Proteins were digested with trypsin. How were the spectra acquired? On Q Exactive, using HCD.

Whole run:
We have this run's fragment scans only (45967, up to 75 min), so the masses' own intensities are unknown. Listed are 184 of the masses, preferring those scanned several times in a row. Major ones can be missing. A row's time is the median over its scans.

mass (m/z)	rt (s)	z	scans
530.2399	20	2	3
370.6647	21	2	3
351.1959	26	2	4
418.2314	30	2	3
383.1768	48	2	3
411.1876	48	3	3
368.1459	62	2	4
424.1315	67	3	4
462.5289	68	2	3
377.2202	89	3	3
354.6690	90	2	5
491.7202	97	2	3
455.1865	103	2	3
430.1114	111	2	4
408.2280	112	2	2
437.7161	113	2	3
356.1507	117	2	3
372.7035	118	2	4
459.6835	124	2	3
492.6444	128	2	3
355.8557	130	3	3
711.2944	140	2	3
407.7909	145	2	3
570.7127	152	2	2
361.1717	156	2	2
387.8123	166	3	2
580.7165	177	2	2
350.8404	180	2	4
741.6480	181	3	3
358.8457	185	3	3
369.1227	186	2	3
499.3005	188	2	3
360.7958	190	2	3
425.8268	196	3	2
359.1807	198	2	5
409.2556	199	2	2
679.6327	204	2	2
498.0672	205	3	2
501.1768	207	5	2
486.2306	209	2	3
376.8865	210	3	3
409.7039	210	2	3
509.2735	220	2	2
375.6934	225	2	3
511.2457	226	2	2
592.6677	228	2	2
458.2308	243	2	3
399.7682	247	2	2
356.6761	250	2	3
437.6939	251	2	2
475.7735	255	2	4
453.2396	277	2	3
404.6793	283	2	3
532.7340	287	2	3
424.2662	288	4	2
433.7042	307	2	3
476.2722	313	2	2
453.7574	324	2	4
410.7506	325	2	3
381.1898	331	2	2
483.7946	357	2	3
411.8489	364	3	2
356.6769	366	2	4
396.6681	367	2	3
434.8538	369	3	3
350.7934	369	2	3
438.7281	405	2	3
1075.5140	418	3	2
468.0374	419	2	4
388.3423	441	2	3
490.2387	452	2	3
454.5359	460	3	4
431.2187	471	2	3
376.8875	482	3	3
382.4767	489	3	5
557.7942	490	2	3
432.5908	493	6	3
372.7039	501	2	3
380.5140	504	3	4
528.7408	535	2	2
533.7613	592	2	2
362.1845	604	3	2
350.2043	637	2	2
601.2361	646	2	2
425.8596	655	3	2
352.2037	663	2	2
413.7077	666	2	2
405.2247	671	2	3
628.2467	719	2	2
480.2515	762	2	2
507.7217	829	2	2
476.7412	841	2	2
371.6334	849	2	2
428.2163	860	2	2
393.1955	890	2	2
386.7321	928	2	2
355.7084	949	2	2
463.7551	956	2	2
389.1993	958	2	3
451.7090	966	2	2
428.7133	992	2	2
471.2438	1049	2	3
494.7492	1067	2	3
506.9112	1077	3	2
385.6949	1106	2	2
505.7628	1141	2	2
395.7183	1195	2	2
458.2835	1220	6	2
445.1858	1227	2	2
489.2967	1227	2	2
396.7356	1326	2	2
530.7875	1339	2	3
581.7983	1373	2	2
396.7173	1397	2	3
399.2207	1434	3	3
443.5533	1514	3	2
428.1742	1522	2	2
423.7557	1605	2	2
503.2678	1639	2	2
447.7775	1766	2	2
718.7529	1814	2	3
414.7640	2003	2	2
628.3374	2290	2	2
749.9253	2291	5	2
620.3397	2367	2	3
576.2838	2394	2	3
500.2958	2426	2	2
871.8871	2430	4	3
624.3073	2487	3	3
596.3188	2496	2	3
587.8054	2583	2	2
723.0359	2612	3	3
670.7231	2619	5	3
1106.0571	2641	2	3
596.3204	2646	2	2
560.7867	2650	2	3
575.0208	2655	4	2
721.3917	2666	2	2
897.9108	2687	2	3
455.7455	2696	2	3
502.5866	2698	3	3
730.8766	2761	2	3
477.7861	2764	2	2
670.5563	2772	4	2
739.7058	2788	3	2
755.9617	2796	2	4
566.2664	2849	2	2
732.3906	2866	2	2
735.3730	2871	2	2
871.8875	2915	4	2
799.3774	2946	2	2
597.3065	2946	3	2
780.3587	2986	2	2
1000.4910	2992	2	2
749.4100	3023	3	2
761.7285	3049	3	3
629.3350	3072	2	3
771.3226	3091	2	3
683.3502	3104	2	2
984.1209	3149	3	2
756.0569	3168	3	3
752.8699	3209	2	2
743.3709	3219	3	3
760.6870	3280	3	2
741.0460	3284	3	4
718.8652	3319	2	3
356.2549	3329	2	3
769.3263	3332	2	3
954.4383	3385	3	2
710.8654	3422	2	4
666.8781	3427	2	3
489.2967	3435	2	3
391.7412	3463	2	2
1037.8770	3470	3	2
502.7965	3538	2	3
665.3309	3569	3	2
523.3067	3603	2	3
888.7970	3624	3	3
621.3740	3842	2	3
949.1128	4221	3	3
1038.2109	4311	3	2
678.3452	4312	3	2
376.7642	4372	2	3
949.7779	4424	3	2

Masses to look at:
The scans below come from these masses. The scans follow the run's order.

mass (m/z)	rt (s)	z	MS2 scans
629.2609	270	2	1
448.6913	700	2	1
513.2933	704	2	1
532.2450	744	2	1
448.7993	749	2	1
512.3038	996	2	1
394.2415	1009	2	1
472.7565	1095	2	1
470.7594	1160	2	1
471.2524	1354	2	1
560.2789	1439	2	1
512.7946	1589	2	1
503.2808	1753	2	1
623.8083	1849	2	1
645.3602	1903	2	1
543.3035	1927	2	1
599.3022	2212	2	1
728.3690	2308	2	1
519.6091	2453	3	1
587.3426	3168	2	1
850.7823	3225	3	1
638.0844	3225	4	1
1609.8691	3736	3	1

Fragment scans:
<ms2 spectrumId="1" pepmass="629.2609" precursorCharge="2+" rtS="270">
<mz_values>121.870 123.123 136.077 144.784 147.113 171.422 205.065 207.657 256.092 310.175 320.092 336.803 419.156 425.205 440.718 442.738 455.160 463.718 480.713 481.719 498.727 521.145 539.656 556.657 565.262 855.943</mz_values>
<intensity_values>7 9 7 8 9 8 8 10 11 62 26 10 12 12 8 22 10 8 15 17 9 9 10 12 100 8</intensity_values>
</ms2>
Best hit: unidentified

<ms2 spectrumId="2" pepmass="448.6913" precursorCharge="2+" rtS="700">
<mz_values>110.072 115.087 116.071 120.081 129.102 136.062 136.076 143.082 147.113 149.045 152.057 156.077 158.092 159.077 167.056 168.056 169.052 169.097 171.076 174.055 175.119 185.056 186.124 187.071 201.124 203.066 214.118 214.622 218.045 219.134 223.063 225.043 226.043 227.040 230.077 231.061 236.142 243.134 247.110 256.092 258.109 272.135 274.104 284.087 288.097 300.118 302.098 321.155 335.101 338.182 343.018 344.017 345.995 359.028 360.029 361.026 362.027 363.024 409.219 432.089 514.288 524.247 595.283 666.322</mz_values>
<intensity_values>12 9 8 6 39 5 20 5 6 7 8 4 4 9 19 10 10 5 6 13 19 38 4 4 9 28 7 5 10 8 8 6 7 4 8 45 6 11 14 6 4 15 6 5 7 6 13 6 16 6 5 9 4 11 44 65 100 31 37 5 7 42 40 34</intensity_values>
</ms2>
Best hit: DDAADAYR
Reliability: confident
Fragment assignments:
136.076: Y immonium
158.092: y(1)-NH3
175.119: y(1)
203.066: a(2)
231.061: b(2)
258.109: internal-DAA
274.104: a(3)
284.087: b(3)-H2O
302.098: b(3)
321.155: y(2)-NH3
338.182: y(2)
409.219: y(3)
524.247: y(4)
595.283: y(5)
666.322: y(6)

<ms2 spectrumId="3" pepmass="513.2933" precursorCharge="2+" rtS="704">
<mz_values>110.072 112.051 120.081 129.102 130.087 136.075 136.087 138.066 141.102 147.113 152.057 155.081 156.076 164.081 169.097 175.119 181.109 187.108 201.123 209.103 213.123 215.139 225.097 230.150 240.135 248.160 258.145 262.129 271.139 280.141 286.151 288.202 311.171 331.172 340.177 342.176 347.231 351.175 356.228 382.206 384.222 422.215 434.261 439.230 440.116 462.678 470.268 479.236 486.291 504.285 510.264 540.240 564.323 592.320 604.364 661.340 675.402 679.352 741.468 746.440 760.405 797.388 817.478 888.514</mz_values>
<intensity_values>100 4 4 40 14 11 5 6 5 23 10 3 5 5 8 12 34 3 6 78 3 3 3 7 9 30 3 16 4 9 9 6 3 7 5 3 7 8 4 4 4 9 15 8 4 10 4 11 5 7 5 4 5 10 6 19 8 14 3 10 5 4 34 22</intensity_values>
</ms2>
Best hit: HAAAAGISVTK
Reliability: confident
Fragment assignments:
110.072: H immonium
129.102: y(1)-H2O
130.087: y(1)-NH3
147.113: y(1)
169.097: internal-SV-H2O
181.109: a(2)
187.108: internal-SV
201.123: internal-IS
209.103: b(2)
230.150: y(2)-H2O
240.135: internal-GIS-H2O
248.160: y(2)
258.145: internal-GIS
262.129: b(3)-H2O
271.139: internal-AAAG
280.141: b(3)
331.172: b(8)-H2O 2+
340.177: b(8) 2+
347.231: y(3)
351.175: b(4)
422.215: b(5)
434.261: y(4)
479.236: b(6)
504.285: precursor-H2O 2+
564.323: a(7)
592.320: b(7)
604.364: y(6)
661.340: b(8)-H2O
675.402: y(7)
679.352: b(8)
746.440: y(8)
760.405: b(9)-H2O
817.478: y(9)
888.514: y(10)

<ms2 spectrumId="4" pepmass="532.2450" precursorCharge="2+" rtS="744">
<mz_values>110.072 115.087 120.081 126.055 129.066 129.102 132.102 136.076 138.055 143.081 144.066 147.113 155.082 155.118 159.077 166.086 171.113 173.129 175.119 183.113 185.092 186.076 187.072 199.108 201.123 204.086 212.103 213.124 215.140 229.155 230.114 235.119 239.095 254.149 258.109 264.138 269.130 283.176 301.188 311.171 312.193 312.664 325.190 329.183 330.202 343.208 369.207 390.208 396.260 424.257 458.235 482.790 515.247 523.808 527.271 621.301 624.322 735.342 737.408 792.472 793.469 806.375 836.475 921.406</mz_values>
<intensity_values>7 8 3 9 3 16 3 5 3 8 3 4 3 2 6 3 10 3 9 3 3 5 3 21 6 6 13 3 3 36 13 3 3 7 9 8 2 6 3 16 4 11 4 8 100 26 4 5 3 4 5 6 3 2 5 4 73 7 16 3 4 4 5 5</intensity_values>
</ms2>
Best hit: AADANYDPAR
Reliability: confident
Fragment assignments:
115.087: a(2)
136.076: Y immonium
143.081: b(2)
175.119: y(1)
230.114: a(3)
258.109: b(3)
343.208: y(3)
458.235: y(4)
621.301: y(5)
735.342: y(6)
806.375: y(7)
921.406: y(8)

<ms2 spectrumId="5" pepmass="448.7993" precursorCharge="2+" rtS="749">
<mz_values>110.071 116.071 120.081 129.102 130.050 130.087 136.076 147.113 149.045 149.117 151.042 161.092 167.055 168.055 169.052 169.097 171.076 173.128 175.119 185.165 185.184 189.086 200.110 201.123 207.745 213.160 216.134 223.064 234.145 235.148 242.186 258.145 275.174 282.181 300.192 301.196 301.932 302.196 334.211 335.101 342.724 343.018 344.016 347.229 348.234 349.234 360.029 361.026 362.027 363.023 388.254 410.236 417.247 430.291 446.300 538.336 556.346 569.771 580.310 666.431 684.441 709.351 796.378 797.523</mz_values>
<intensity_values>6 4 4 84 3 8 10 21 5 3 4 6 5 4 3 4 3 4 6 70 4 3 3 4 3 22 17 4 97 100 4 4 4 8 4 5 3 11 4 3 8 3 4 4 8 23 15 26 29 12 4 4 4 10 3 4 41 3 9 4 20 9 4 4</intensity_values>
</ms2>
Best hit: VIKPALQK
Reliability: probable
Fragment assignments:
129.102: y(1)-H2O
130.087: y(1)-NH3
147.113: y(1)
185.165: a(2)
213.160: b(2)
258.145: y(2)-NH3
275.174: y(2)
282.181: internal-PAL
334.211: y(6)-NH3 2+
342.724: y(6) 2+
388.254: y(3)
556.346: y(5)
684.441: y(6)
797.523: y(7)

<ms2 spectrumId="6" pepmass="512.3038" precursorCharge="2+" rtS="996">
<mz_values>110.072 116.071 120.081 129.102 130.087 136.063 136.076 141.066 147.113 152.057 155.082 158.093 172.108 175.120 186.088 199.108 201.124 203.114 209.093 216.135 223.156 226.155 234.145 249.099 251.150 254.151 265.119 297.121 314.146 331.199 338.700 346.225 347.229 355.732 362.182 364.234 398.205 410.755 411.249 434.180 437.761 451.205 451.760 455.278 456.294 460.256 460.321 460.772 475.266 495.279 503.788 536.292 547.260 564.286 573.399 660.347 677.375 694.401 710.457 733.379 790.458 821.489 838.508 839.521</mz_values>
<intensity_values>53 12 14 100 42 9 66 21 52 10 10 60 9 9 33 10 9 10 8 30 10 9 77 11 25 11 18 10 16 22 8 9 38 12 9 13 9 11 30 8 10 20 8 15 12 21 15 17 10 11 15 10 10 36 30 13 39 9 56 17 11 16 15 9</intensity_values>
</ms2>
Best hit: NAQHLLLSK
Reliability: confident
Fragment assignments:
110.072: H immonium
129.102: y(1)-H2O
130.087: y(1)-NH3
147.113: y(1)
158.093: a(2)
186.088: b(2)
201.124: internal-LS
216.135: y(2)-H2O
223.156: internal-HL-CO
234.145: y(2)
251.150: internal-HL
297.121: b(3)-NH3
314.146: b(3)
347.229: y(3)
355.732: y(6) 2+
364.234: internal-HLL
410.755: y(7)-H2O 2+
411.249: y(7)-NH3 2+
434.180: b(4)-NH3
451.205: b(4)
455.278: y(8) 2+
503.788: precursor-NH3 2+
536.292: a(5)
547.260: b(5)-NH3
564.286: b(5)
573.399: y(5)
660.347: b(6)-NH3
677.375: b(6)
710.457: y(6)
790.458: b(7)
821.489: y(7)-NH3
838.508: y(7)

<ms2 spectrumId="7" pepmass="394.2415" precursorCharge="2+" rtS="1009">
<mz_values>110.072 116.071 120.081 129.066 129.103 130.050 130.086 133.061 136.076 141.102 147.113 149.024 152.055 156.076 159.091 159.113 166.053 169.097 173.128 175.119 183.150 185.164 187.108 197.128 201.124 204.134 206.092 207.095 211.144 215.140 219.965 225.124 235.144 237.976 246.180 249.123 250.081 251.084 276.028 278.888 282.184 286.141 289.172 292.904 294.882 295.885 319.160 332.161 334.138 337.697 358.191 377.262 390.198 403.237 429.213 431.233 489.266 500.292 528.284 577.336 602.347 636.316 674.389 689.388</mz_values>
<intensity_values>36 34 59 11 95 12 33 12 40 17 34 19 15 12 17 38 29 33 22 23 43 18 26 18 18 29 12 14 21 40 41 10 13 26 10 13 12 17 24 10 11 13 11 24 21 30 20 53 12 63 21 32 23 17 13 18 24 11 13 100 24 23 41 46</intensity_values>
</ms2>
Best hit: LPAM[Oxidation]LVK
Reliability: likely
Could also be: IPM[Oxidation]LLGK [unlikely]
Another sequence also explains some of the peaks.
Fragment assignments for the leading candidate:
129.103: y(1)-H2O
130.086: y(1)-NH3
147.113: y(1)
183.150: a(2)
211.144: b(2)
246.180: y(2)
282.184: b(3)
289.172: y(5) 2+
332.161: internal-AM[Oxidation]L
337.697: y(6) 2+
429.213: b(4)
431.233: internal-AM[Oxidation]LV
489.266: y(4)-NH3
528.284: internal-PAM[Oxidation]LV
577.336: y(5)
674.389: y(6)

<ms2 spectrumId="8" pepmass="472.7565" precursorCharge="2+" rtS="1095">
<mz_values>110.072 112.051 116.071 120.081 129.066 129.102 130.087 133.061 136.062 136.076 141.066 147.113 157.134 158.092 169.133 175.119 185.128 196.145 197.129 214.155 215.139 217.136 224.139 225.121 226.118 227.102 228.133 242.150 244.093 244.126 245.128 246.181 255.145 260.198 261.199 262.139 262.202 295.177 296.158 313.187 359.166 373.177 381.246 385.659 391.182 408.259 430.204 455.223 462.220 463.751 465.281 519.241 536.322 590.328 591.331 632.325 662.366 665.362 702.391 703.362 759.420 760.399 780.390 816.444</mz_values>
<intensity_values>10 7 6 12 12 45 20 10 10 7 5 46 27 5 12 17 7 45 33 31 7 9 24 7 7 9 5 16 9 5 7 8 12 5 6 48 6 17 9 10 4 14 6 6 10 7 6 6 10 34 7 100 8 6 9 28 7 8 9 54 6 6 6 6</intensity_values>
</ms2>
Best hit: QLAIGAEDK
Reliability: confident
Fragment assignments:
129.066: internal-GA
129.102: y(1)-H2O
130.087: y(1)-NH3
147.113: y(1)
157.134: internal-LA-CO
185.128: internal-LA
214.155: a(2)
224.139: b(2)-H2O
225.121: b(2)-NH3
242.150: b(2)
262.139: y(2)
295.177: b(3)-H2O
296.158: b(3)-NH3
313.187: b(3)
391.182: y(3)
408.259: b(4)-H2O
462.220: y(4)
463.751: precursor-H2O 2+
465.281: b(5)-H2O
519.241: y(5)
536.322: b(6)-H2O
632.325: y(6)
665.362: b(7)-H2O
703.362: y(7)
780.390: b(8)-H2O
816.444: y(8)

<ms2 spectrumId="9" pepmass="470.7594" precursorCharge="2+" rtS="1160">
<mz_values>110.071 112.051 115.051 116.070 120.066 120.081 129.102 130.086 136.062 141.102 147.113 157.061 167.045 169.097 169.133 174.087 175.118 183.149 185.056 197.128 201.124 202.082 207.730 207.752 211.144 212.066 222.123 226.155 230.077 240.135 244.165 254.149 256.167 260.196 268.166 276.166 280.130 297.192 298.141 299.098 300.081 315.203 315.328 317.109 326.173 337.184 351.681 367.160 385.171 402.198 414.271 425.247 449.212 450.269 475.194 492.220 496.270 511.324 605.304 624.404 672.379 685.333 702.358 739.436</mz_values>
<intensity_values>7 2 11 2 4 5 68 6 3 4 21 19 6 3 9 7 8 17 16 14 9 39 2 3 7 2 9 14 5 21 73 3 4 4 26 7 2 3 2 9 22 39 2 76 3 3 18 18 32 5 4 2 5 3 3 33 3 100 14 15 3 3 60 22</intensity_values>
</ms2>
Best hit: SNDIPVAPK
Reliability: confident
Fragment assignments:
129.102: y(1)-H2O
130.086: y(1)-NH3
141.102: internal-AP-CO
147.113: y(1)
169.097: internal-AP
169.133: internal-PV-CO
174.087: a(2)
183.149: internal-IP-CO
185.056: b(2)-NH3
197.128: internal-PV
202.082: b(2)
211.144: internal-IP
226.155: y(2)-H2O
230.077: internal-ND
244.165: y(2)
256.167: y(5) 2+
268.166: internal-PVA
297.192: y(3)-H2O
299.098: b(3)-H2O
300.081: b(3)-NH3
315.203: y(3)
317.109: b(3)
326.173: internal-DIP
414.271: y(4)
511.324: y(5)
624.404: y(6)
739.436: y(7)

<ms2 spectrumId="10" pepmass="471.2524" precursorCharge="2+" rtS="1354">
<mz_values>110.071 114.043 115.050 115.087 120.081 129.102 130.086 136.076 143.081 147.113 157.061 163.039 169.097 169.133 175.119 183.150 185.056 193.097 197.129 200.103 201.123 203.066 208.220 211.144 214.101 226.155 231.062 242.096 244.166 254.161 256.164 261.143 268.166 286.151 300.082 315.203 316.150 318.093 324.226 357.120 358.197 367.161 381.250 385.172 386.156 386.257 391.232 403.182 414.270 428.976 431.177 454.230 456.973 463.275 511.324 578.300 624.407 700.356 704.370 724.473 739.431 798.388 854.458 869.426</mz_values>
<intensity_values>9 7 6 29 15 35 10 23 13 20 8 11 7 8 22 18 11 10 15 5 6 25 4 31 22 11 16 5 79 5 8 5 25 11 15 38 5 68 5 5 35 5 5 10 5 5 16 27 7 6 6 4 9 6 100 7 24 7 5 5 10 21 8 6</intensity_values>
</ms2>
Relative to scan 9, this peptide measures about 0.99 Da heavier. Shared peaks include that scan's y(1), y(2), y(3), y(4), y(5), y(5) 2+, y(6) and y(7). Shifted by that mass: that scan's b(2) to 203.066, b(3) to 318.093.
Best hit: SN[Deamidated]DIPVAPK
Reliability: confident
Fragment assignments:
129.102: y(1)-H2O
130.086: y(1)-NH3
147.113: y(1)
169.097: internal-AP
169.133: internal-PV-CO
183.150: internal-IP-CO
185.056: b(2)-H2O
197.129: internal-PV
203.066: b(2)
211.144: internal-IP
226.155: y(2)-H2O
231.062: internal-N[Deamidated]D
244.166: y(2)
256.164: y(5) 2+
268.166: internal-PVA
300.082: b(3)-H2O
315.203: y(3)
318.093: b(3)
381.250: internal-IPVA
403.182: a(4)
414.270: y(4)
431.177: b(4)
511.324: y(5)
624.407: y(6)
739.431: y(7)
854.458: y(8)

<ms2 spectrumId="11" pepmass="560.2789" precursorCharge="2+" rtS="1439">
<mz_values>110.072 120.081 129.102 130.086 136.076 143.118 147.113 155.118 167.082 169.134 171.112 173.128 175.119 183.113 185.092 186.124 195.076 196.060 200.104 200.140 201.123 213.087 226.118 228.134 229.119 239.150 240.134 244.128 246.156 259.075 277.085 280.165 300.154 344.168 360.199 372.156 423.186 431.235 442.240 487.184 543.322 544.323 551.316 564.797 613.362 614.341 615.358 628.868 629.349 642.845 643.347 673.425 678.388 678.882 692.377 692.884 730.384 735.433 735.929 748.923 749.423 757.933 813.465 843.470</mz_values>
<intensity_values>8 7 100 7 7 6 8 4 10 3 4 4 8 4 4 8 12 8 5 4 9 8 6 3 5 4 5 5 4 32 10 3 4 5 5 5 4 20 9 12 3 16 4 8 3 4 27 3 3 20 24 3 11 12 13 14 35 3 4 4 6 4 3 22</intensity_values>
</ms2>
Best hit: EM[Oxidation]IDALANAR
Reliability: possible
Could also be: EM[Oxidation]LDALANAR [possible]
The sequence fits with Ile and with Leu.
Fragment assignments for the leading candidate:
175.119: y(1)
213.087: b(2)-CH4SO
246.156: y(2)
259.075: b(2)-H2O
277.085: b(2)
300.154: internal-IDA
360.199: y(3)
372.156: b(3)-H2O
431.235: y(4)
487.184: b(4)-H2O
544.323: y(5)
615.358: y(6)
730.384: y(7)
843.470: y(8)

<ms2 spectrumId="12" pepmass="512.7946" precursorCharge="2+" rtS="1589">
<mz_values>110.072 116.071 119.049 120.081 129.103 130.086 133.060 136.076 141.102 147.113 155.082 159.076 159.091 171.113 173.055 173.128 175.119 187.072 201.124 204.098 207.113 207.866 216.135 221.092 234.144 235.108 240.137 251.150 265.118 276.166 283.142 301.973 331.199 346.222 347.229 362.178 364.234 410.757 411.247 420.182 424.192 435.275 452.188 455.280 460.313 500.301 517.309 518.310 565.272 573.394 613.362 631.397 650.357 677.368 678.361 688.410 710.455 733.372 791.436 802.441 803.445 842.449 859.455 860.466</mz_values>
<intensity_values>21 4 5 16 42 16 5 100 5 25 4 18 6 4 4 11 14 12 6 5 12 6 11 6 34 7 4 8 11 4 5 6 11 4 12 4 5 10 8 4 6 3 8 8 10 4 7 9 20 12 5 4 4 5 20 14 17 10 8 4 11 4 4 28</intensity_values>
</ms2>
Compared with scan 6, the neutral mass is about 0.98 Da heavier. Shared peaks include that scan's y(1), y(2), y(3), y(5), y(6) and y(8) 2+. Shifted by that mass: that scan's b(2) to 187.072, b(4) to 452.188, b(5) to 565.272, b(6) to 678.361, b(7) to 791.436.
Best hit: N[Deamidated]AQHLLLSK
Reliability: confident
Fragment assignments:
110.072: H immonium
129.103: y(1)-H2O
130.086: y(1)-NH3
147.113: y(1)
159.076: a(2)
173.128: internal-LS-CO
187.072: b(2)
201.124: internal-LS
216.135: y(2)-H2O
234.144: y(2)
251.150: internal-HL
283.142: b(5) 2+
347.229: y(3)
364.234: internal-HLL
410.757: y(7)-H2O 2+
411.247: y(7)-NH3 2+
424.192: a(4)
452.188: b(4)
455.280: y(8) 2+
460.313: y(4)
565.272: b(5)
573.394: y(5)
650.357: a(6)
678.361: b(6)
710.455: y(6)
791.436: b(7)
860.466: b(8)-H2O

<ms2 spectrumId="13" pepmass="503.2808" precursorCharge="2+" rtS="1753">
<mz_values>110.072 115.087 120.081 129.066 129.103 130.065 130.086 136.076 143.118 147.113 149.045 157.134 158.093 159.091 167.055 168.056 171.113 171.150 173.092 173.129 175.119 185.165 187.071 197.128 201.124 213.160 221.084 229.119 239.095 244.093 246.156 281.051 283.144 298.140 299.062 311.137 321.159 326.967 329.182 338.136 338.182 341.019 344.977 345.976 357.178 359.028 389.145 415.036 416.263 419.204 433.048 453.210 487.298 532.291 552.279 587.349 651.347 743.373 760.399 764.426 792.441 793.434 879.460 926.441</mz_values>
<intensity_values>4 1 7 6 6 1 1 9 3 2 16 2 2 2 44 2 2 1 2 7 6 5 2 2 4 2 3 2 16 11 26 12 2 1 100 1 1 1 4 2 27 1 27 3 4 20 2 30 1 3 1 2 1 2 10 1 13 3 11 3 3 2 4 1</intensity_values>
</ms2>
Best hit: RFDLIDAR
Reliability: probable
Fragment assignments:
120.081: F immonium
158.093: y(1)-NH3
175.119: y(1)
246.156: y(2)
419.204: b(3)
532.291: b(4)
587.349: y(5)
743.373: b(6)-NH3
760.399: b(6)
Probably co-isolated: GADLVVDYR, charge 2, m/z 504.26; its peaks: b(2) 129.066, b(3) 244.093, y(2) 338.182, b(4) 357.178, y(3) 453.210, y(4) 552.279, y(5) 651.347, y(6) 764.426, y(7) 879.460

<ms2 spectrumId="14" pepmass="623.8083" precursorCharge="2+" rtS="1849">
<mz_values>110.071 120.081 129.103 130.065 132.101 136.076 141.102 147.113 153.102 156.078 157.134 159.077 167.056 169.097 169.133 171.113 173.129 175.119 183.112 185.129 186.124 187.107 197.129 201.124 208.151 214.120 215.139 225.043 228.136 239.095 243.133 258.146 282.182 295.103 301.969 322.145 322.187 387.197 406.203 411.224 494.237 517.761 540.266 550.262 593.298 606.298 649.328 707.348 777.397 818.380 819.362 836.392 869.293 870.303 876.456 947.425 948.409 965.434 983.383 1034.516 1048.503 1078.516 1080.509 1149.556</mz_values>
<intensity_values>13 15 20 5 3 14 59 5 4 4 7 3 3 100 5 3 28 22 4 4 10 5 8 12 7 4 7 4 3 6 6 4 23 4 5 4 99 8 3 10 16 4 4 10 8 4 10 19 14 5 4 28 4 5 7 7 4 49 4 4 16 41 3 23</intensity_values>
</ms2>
Best hit: PAIEENVGDFR
Reliability: confident
Fragment assignments:
120.081: F immonium
141.102: a(2)
157.134: internal-AI-CO
169.097: b(2)
175.119: y(1)
185.129: internal-AI
186.124: internal-NV-CO
214.120: internal-NV
215.139: internal-IE-CO
243.133: internal-IE
282.182: b(3)
322.187: y(2)
411.224: b(4)
494.237: y(4)
540.266: b(5)
707.348: y(6)
818.380: y(7)-H2O
819.362: y(7)-NH3
836.392: y(7)
947.425: y(8)-H2O
948.409: y(8)-NH3
965.434: y(8)
1078.516: y(9)
1149.556: y(10)

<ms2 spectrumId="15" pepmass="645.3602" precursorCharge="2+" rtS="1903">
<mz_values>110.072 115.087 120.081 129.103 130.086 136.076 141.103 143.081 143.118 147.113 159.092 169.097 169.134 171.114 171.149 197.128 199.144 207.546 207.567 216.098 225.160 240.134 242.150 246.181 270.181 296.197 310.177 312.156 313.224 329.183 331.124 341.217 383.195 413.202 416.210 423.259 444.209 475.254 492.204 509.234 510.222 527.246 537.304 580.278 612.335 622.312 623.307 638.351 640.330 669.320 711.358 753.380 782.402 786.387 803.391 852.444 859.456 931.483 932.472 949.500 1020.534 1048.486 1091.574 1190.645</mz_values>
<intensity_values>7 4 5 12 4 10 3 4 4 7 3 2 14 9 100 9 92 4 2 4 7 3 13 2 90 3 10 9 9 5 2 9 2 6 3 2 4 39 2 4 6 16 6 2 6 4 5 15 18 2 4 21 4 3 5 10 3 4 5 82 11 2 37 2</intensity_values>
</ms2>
Best hit: VVAAPVDTNIYK
Reliability: confident
Fragment assignments:
115.087: internal-AA-CO
129.103: y(1)-H2O
130.086: y(1)-NH3
136.076: Y immonium
141.103: internal-AP-CO
143.081: internal-AA
143.118: internal-VA-CO
147.113: y(1)
169.097: internal-AP
169.134: internal-PV-CO
171.114: internal-VA
171.149: a(2)
197.128: internal-PV
199.144: b(2)
216.098: internal-TN
240.134: internal-AAP
242.150: internal-VAA
270.181: b(3)
310.177: y(2)
312.156: internal-PVD
313.224: a(4)
329.183: internal-TNI
331.124: internal-DTN
341.217: b(4)
383.195: internal-APVD
413.202: internal-PVDT
423.259: y(3)
444.209: internal-DTNI
475.254: y(8) 2+
527.246: internal-PVDTN
537.304: y(4)
638.351: y(5)
640.330: internal-PVDTNI
753.380: y(6)
852.444: y(7)
931.483: y(8)-H2O
932.472: y(8)-NH3
949.500: y(8)
1020.534: y(9)
1091.574: y(10)
1190.645: y(11)

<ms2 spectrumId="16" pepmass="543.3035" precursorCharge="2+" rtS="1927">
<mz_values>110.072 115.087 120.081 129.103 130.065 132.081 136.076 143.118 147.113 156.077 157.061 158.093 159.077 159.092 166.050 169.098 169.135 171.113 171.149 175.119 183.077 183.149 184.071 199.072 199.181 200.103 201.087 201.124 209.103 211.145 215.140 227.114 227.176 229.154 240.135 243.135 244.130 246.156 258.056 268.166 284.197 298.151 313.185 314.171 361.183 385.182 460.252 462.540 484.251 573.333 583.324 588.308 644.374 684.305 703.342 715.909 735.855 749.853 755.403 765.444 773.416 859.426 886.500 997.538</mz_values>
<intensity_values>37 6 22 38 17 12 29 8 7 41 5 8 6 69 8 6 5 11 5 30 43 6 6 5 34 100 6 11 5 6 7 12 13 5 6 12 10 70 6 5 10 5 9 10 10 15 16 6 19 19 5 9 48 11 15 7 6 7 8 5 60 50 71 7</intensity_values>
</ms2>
Best hit: AQIEALVDAR
Reliability: confident
Fragment assignments:
158.093: y(1)-NH3
175.119: y(1)
183.077: b(2)-NH3
200.103: b(2)
201.087: internal-EA
215.140: internal-IE-CO
243.135: internal-IE
246.156: y(2)
284.197: internal-ALV
313.185: b(3)
314.171: internal-IEA
361.183: y(3)
460.252: y(4)
573.333: y(5)
644.374: y(6)
755.403: y(7)-H2O
773.416: y(7)
886.500: y(8)
997.538: y(9)-NH3

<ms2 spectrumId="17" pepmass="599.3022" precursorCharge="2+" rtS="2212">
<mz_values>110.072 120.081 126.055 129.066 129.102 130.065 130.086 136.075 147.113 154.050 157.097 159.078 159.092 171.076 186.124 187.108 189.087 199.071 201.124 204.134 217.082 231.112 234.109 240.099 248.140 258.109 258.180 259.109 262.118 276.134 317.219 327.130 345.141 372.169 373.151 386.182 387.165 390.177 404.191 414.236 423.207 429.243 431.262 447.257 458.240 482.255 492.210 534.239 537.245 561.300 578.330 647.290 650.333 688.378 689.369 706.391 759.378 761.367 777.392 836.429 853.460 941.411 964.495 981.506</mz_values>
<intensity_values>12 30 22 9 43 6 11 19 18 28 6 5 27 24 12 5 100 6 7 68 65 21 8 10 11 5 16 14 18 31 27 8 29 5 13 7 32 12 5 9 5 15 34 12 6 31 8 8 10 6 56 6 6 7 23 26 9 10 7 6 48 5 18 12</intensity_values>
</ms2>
Best hit: SEQFQFNIGK
Reliability: confident
Fragment assignments:
120.081: F immonium
129.102: y(1)-H2O
130.086: y(1)-NH3
147.113: y(1)
186.124: y(2)-H2O
187.108: y(2)-NH3
189.087: a(2)
199.071: b(2)-H2O
204.134: y(2)
217.082: b(2)
240.099: internal-EQ-H2O
248.140: internal-QF-CO
258.109: internal-EQ
262.118: internal-FN
276.134: internal-QF
317.219: y(3)
327.130: b(3)-H2O
345.141: b(3)
390.177: internal-QFN
404.191: internal-QFQ
414.236: y(4)-NH3
423.207: internal-FQF
431.262: y(4)
492.210: b(4)
537.245: internal-FQFN
561.300: y(5)-NH3
578.330: y(5)
689.369: y(6)-NH3
706.391: y(6)
836.429: y(7)-NH3
853.460: y(7)
964.495: y(8)-NH3

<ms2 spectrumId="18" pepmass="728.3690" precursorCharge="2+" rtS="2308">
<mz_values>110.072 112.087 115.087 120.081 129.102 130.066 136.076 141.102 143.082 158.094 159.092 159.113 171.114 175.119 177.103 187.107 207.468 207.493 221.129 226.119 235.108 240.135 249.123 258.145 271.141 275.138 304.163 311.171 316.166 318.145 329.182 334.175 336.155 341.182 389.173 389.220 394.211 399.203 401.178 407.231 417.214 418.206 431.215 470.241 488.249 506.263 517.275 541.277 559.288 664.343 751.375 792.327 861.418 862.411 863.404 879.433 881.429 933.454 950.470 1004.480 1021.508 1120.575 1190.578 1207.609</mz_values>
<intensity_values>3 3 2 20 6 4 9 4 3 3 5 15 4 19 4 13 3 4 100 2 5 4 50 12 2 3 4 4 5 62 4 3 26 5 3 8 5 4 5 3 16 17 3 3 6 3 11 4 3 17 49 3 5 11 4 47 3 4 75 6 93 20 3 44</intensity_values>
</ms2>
Best hit: TFSVAAQSFVNER
Reliability: confident
Fragment assignments:
112.087: R-NH3 immonium
115.087: internal-AA-CO
120.081: F immonium
143.082: internal-AA
158.094: y(1)-NH3
159.113: internal-SV-CO
171.114: internal-VA
175.119: y(1)
187.107: internal-SV
221.129: a(2)
235.108: internal-FS
240.135: internal-SVA-H2O
249.123: b(2)
258.145: internal-SVA
271.141: internal-AAQ
304.163: y(2)
316.166: internal-FSV-H2O
318.145: b(3)-H2O
329.182: internal-SVAA
334.175: internal-FSV
336.155: b(3)
401.178: y(3)-NH3
417.214: b(4)-H2O
418.206: y(3)
431.215: y(7)-H2O 2+
488.249: b(5)-H2O
506.263: b(5)
517.275: y(4)
559.288: b(6)-H2O
664.343: y(5)
751.375: y(6)
861.418: y(7)-H2O
862.411: y(7)-NH3
879.433: y(7)
950.470: y(8)
1004.480: y(9)-NH3
1021.508: y(9)
1120.575: y(10)
1190.578: y(11)-NH3
1207.609: y(11)

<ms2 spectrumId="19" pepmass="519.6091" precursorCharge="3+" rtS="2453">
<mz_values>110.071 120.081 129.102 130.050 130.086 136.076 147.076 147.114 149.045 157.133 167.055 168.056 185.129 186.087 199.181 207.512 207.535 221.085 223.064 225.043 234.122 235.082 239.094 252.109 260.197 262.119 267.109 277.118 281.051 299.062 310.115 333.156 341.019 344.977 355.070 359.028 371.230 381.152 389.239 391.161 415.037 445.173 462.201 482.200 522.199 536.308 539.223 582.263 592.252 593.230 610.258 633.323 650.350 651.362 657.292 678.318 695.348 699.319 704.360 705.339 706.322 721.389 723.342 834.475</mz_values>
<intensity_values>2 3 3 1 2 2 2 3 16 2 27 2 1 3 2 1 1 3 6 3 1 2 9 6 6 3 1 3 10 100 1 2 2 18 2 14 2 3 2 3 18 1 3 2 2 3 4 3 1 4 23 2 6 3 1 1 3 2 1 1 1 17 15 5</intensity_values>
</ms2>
Best hit: NHETGALIANFELK
Reliability: confident
Fragment assignments:
110.071: H immonium
120.081: F immonium
129.102: y(1)-H2O
130.086: y(1)-NH3
147.114: y(1)
235.082: b(2)-NH3
252.109: b(2)
260.197: y(2)
333.156: internal-ANF
371.230: y(3)-H2O
381.152: b(3)
389.239: y(3)
391.161: internal-NFE
462.201: internal-ANFE
482.200: b(4)
522.199: b(5)-NH3
536.308: y(4)
539.223: b(5)
582.263: a(6)
592.252: b(6)-H2O
593.230: b(6)-NH3
610.258: b(6)
633.323: y(5)-NH3
650.350: y(5)
695.348: a(7)
704.360: y(6)-NH3
706.322: b(7)-NH3
721.389: y(6)
723.342: b(7)
834.475: y(7)

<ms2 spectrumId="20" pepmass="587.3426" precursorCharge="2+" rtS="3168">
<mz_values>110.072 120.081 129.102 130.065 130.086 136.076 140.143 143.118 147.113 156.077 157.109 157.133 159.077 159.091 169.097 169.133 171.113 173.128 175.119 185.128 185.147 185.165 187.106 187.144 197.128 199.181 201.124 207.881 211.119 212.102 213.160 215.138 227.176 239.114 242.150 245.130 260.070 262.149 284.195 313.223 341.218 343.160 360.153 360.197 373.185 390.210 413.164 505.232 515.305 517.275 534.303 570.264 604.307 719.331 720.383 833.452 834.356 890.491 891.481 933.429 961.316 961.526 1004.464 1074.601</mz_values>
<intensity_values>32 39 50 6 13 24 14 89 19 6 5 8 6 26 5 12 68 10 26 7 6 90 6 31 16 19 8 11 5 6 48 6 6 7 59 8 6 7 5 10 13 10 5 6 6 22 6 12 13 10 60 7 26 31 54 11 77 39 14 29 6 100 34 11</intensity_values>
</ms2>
Best hit: VLAGLWPVYR
Reliability: confident
Fragment assignments:
136.076: Y immonium
157.109: y(1)-H2O
159.091: W immonium
175.119: y(1)
185.165: a(2)
213.160: b(2)
242.150: internal-LAG
284.195: b(3)
313.223: a(4)
341.218: b(4)
517.275: y(4)-NH3
534.303: y(4)
720.383: y(5)
890.491: y(7)
961.526: y(8)
1074.601: y(9)

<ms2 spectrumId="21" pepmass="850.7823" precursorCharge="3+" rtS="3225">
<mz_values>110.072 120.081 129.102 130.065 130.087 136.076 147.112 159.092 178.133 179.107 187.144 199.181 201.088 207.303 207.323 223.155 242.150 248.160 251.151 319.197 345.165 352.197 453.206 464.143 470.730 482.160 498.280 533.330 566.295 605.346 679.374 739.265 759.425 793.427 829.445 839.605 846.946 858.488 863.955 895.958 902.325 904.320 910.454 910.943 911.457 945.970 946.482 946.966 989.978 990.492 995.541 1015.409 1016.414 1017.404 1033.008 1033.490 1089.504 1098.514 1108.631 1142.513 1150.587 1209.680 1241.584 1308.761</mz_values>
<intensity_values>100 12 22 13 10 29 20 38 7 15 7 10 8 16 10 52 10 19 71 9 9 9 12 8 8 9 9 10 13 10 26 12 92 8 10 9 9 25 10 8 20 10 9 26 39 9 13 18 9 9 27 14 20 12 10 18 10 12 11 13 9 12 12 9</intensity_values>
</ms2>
Best hit: HLSDLLNM[Oxidation]SDVVTLHVPETLATK at M+1
Reliability: confident
Fragment assignments:
110.072: H immonium
129.102: y(1)-H2O
130.087: y(1)-NH3
147.112: y(1)
223.155: a(2)
248.160: y(2)
251.151: b(2)
319.197: y(3)
352.197: internal-TLH
453.206: b(4)
464.143: internal-NM[Oxidation]SD
470.730: b(8) 2+
498.280: y(9) 2+
533.330: y(5)
566.295: b(5)
605.346: y(11) 2+
679.374: b(6)
759.425: y(7)
793.427: b(7)
858.488: y(8)
895.958: b(16) 2+
995.541: y(9)
1108.631: y(10)
1142.513: b(10)
1209.680: y(11)
1241.584: b(11)
1308.761: y(12)

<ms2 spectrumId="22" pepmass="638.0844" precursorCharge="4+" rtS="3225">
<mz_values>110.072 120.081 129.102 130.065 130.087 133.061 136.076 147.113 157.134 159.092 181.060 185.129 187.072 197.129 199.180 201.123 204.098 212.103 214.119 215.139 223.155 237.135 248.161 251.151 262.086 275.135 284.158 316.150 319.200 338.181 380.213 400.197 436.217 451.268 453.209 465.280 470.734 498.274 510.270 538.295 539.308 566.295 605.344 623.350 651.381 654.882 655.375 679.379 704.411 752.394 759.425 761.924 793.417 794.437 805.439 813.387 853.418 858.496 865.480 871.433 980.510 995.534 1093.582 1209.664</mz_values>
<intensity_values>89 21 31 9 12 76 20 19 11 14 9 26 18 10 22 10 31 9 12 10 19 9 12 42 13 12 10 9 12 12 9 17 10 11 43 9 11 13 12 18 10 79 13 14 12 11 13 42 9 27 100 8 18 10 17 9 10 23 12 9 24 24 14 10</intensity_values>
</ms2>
Best hit: HLSDLLNM[Oxidation]SDVVTLHVPETLATK
Reliability: probable
Fragment assignments:
110.072: H immonium
129.102: y(1)-H2O
130.087: y(1)-NH3
147.113: y(1)
157.134: internal-LA-CO
185.129: internal-LA
197.129: internal-VP
201.123: internal-LS
215.139: internal-TL
223.155: a(2)
237.135: internal-HV
248.161: y(2)
251.151: b(2)
262.086: internal-NM[Oxidation]
316.150: internal-LSD
319.200: y(3)
338.181: b(3)
380.213: y(7) 2+
451.268: internal-VTLH
453.209: b(4)
470.734: b(8) 2+
498.274: y(9) 2+
538.295: a(5)
566.295: b(5)
605.344: y(11) 2+
651.381: a(6)
654.882: y(12) 2+
679.379: b(6)
704.411: y(13) 2+
759.425: y(7)
761.924: y(14) 2+
793.417: b(7)
805.439: y(15) 2+
858.496: y(8)
995.534: y(9)
1209.664: y(11)

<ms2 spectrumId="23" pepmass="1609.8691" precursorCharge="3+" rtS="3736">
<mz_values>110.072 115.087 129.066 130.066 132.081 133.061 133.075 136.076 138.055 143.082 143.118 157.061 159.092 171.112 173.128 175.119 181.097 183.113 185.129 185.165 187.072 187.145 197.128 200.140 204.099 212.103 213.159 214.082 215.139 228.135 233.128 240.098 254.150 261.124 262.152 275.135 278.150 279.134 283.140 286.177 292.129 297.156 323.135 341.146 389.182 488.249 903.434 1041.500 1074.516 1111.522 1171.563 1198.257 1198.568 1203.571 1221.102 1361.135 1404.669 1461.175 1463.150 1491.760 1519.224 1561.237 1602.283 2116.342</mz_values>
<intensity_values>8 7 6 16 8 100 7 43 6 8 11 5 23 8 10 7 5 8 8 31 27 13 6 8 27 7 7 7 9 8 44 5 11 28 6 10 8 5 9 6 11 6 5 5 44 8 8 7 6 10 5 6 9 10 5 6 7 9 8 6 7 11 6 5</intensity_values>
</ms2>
Best hit: unassigned

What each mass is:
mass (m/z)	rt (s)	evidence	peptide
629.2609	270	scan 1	unlabelled
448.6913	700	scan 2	DDAADAYR
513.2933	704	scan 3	HAAAAGISVTK
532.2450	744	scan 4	AADANYDPAR
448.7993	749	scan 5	VIKPALQK
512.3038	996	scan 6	NAQHLLLSK
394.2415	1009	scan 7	LPAM[Oxidation]LVK (uncertain)
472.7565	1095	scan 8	QLAIGAEDK
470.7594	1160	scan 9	SNDIPVAPK
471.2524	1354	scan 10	SN[Deamidated]DIPVAPK
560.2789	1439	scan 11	EM[Oxidation]IDALANAR (I or L uncertain)
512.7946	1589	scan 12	N[Deamidated]AQHLLLSK
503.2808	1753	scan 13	RFDLIDAR
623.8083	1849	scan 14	PAIEENVGDFR
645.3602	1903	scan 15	VVAAPVDTNIYK
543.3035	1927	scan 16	AQIEALVDAR
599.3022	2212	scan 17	SEQFQFNIGK
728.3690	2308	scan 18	TFSVAAQSFVNER
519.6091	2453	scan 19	NHETGALIANFELK
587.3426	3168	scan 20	VLAGLWPVYR
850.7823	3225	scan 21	HLSDLLNM[Oxidation]SDVVTLHVPETLATK at M+1
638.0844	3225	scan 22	HLSDLLNM[Oxidation]SDVVTLHVPETLATK
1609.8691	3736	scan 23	unlabelled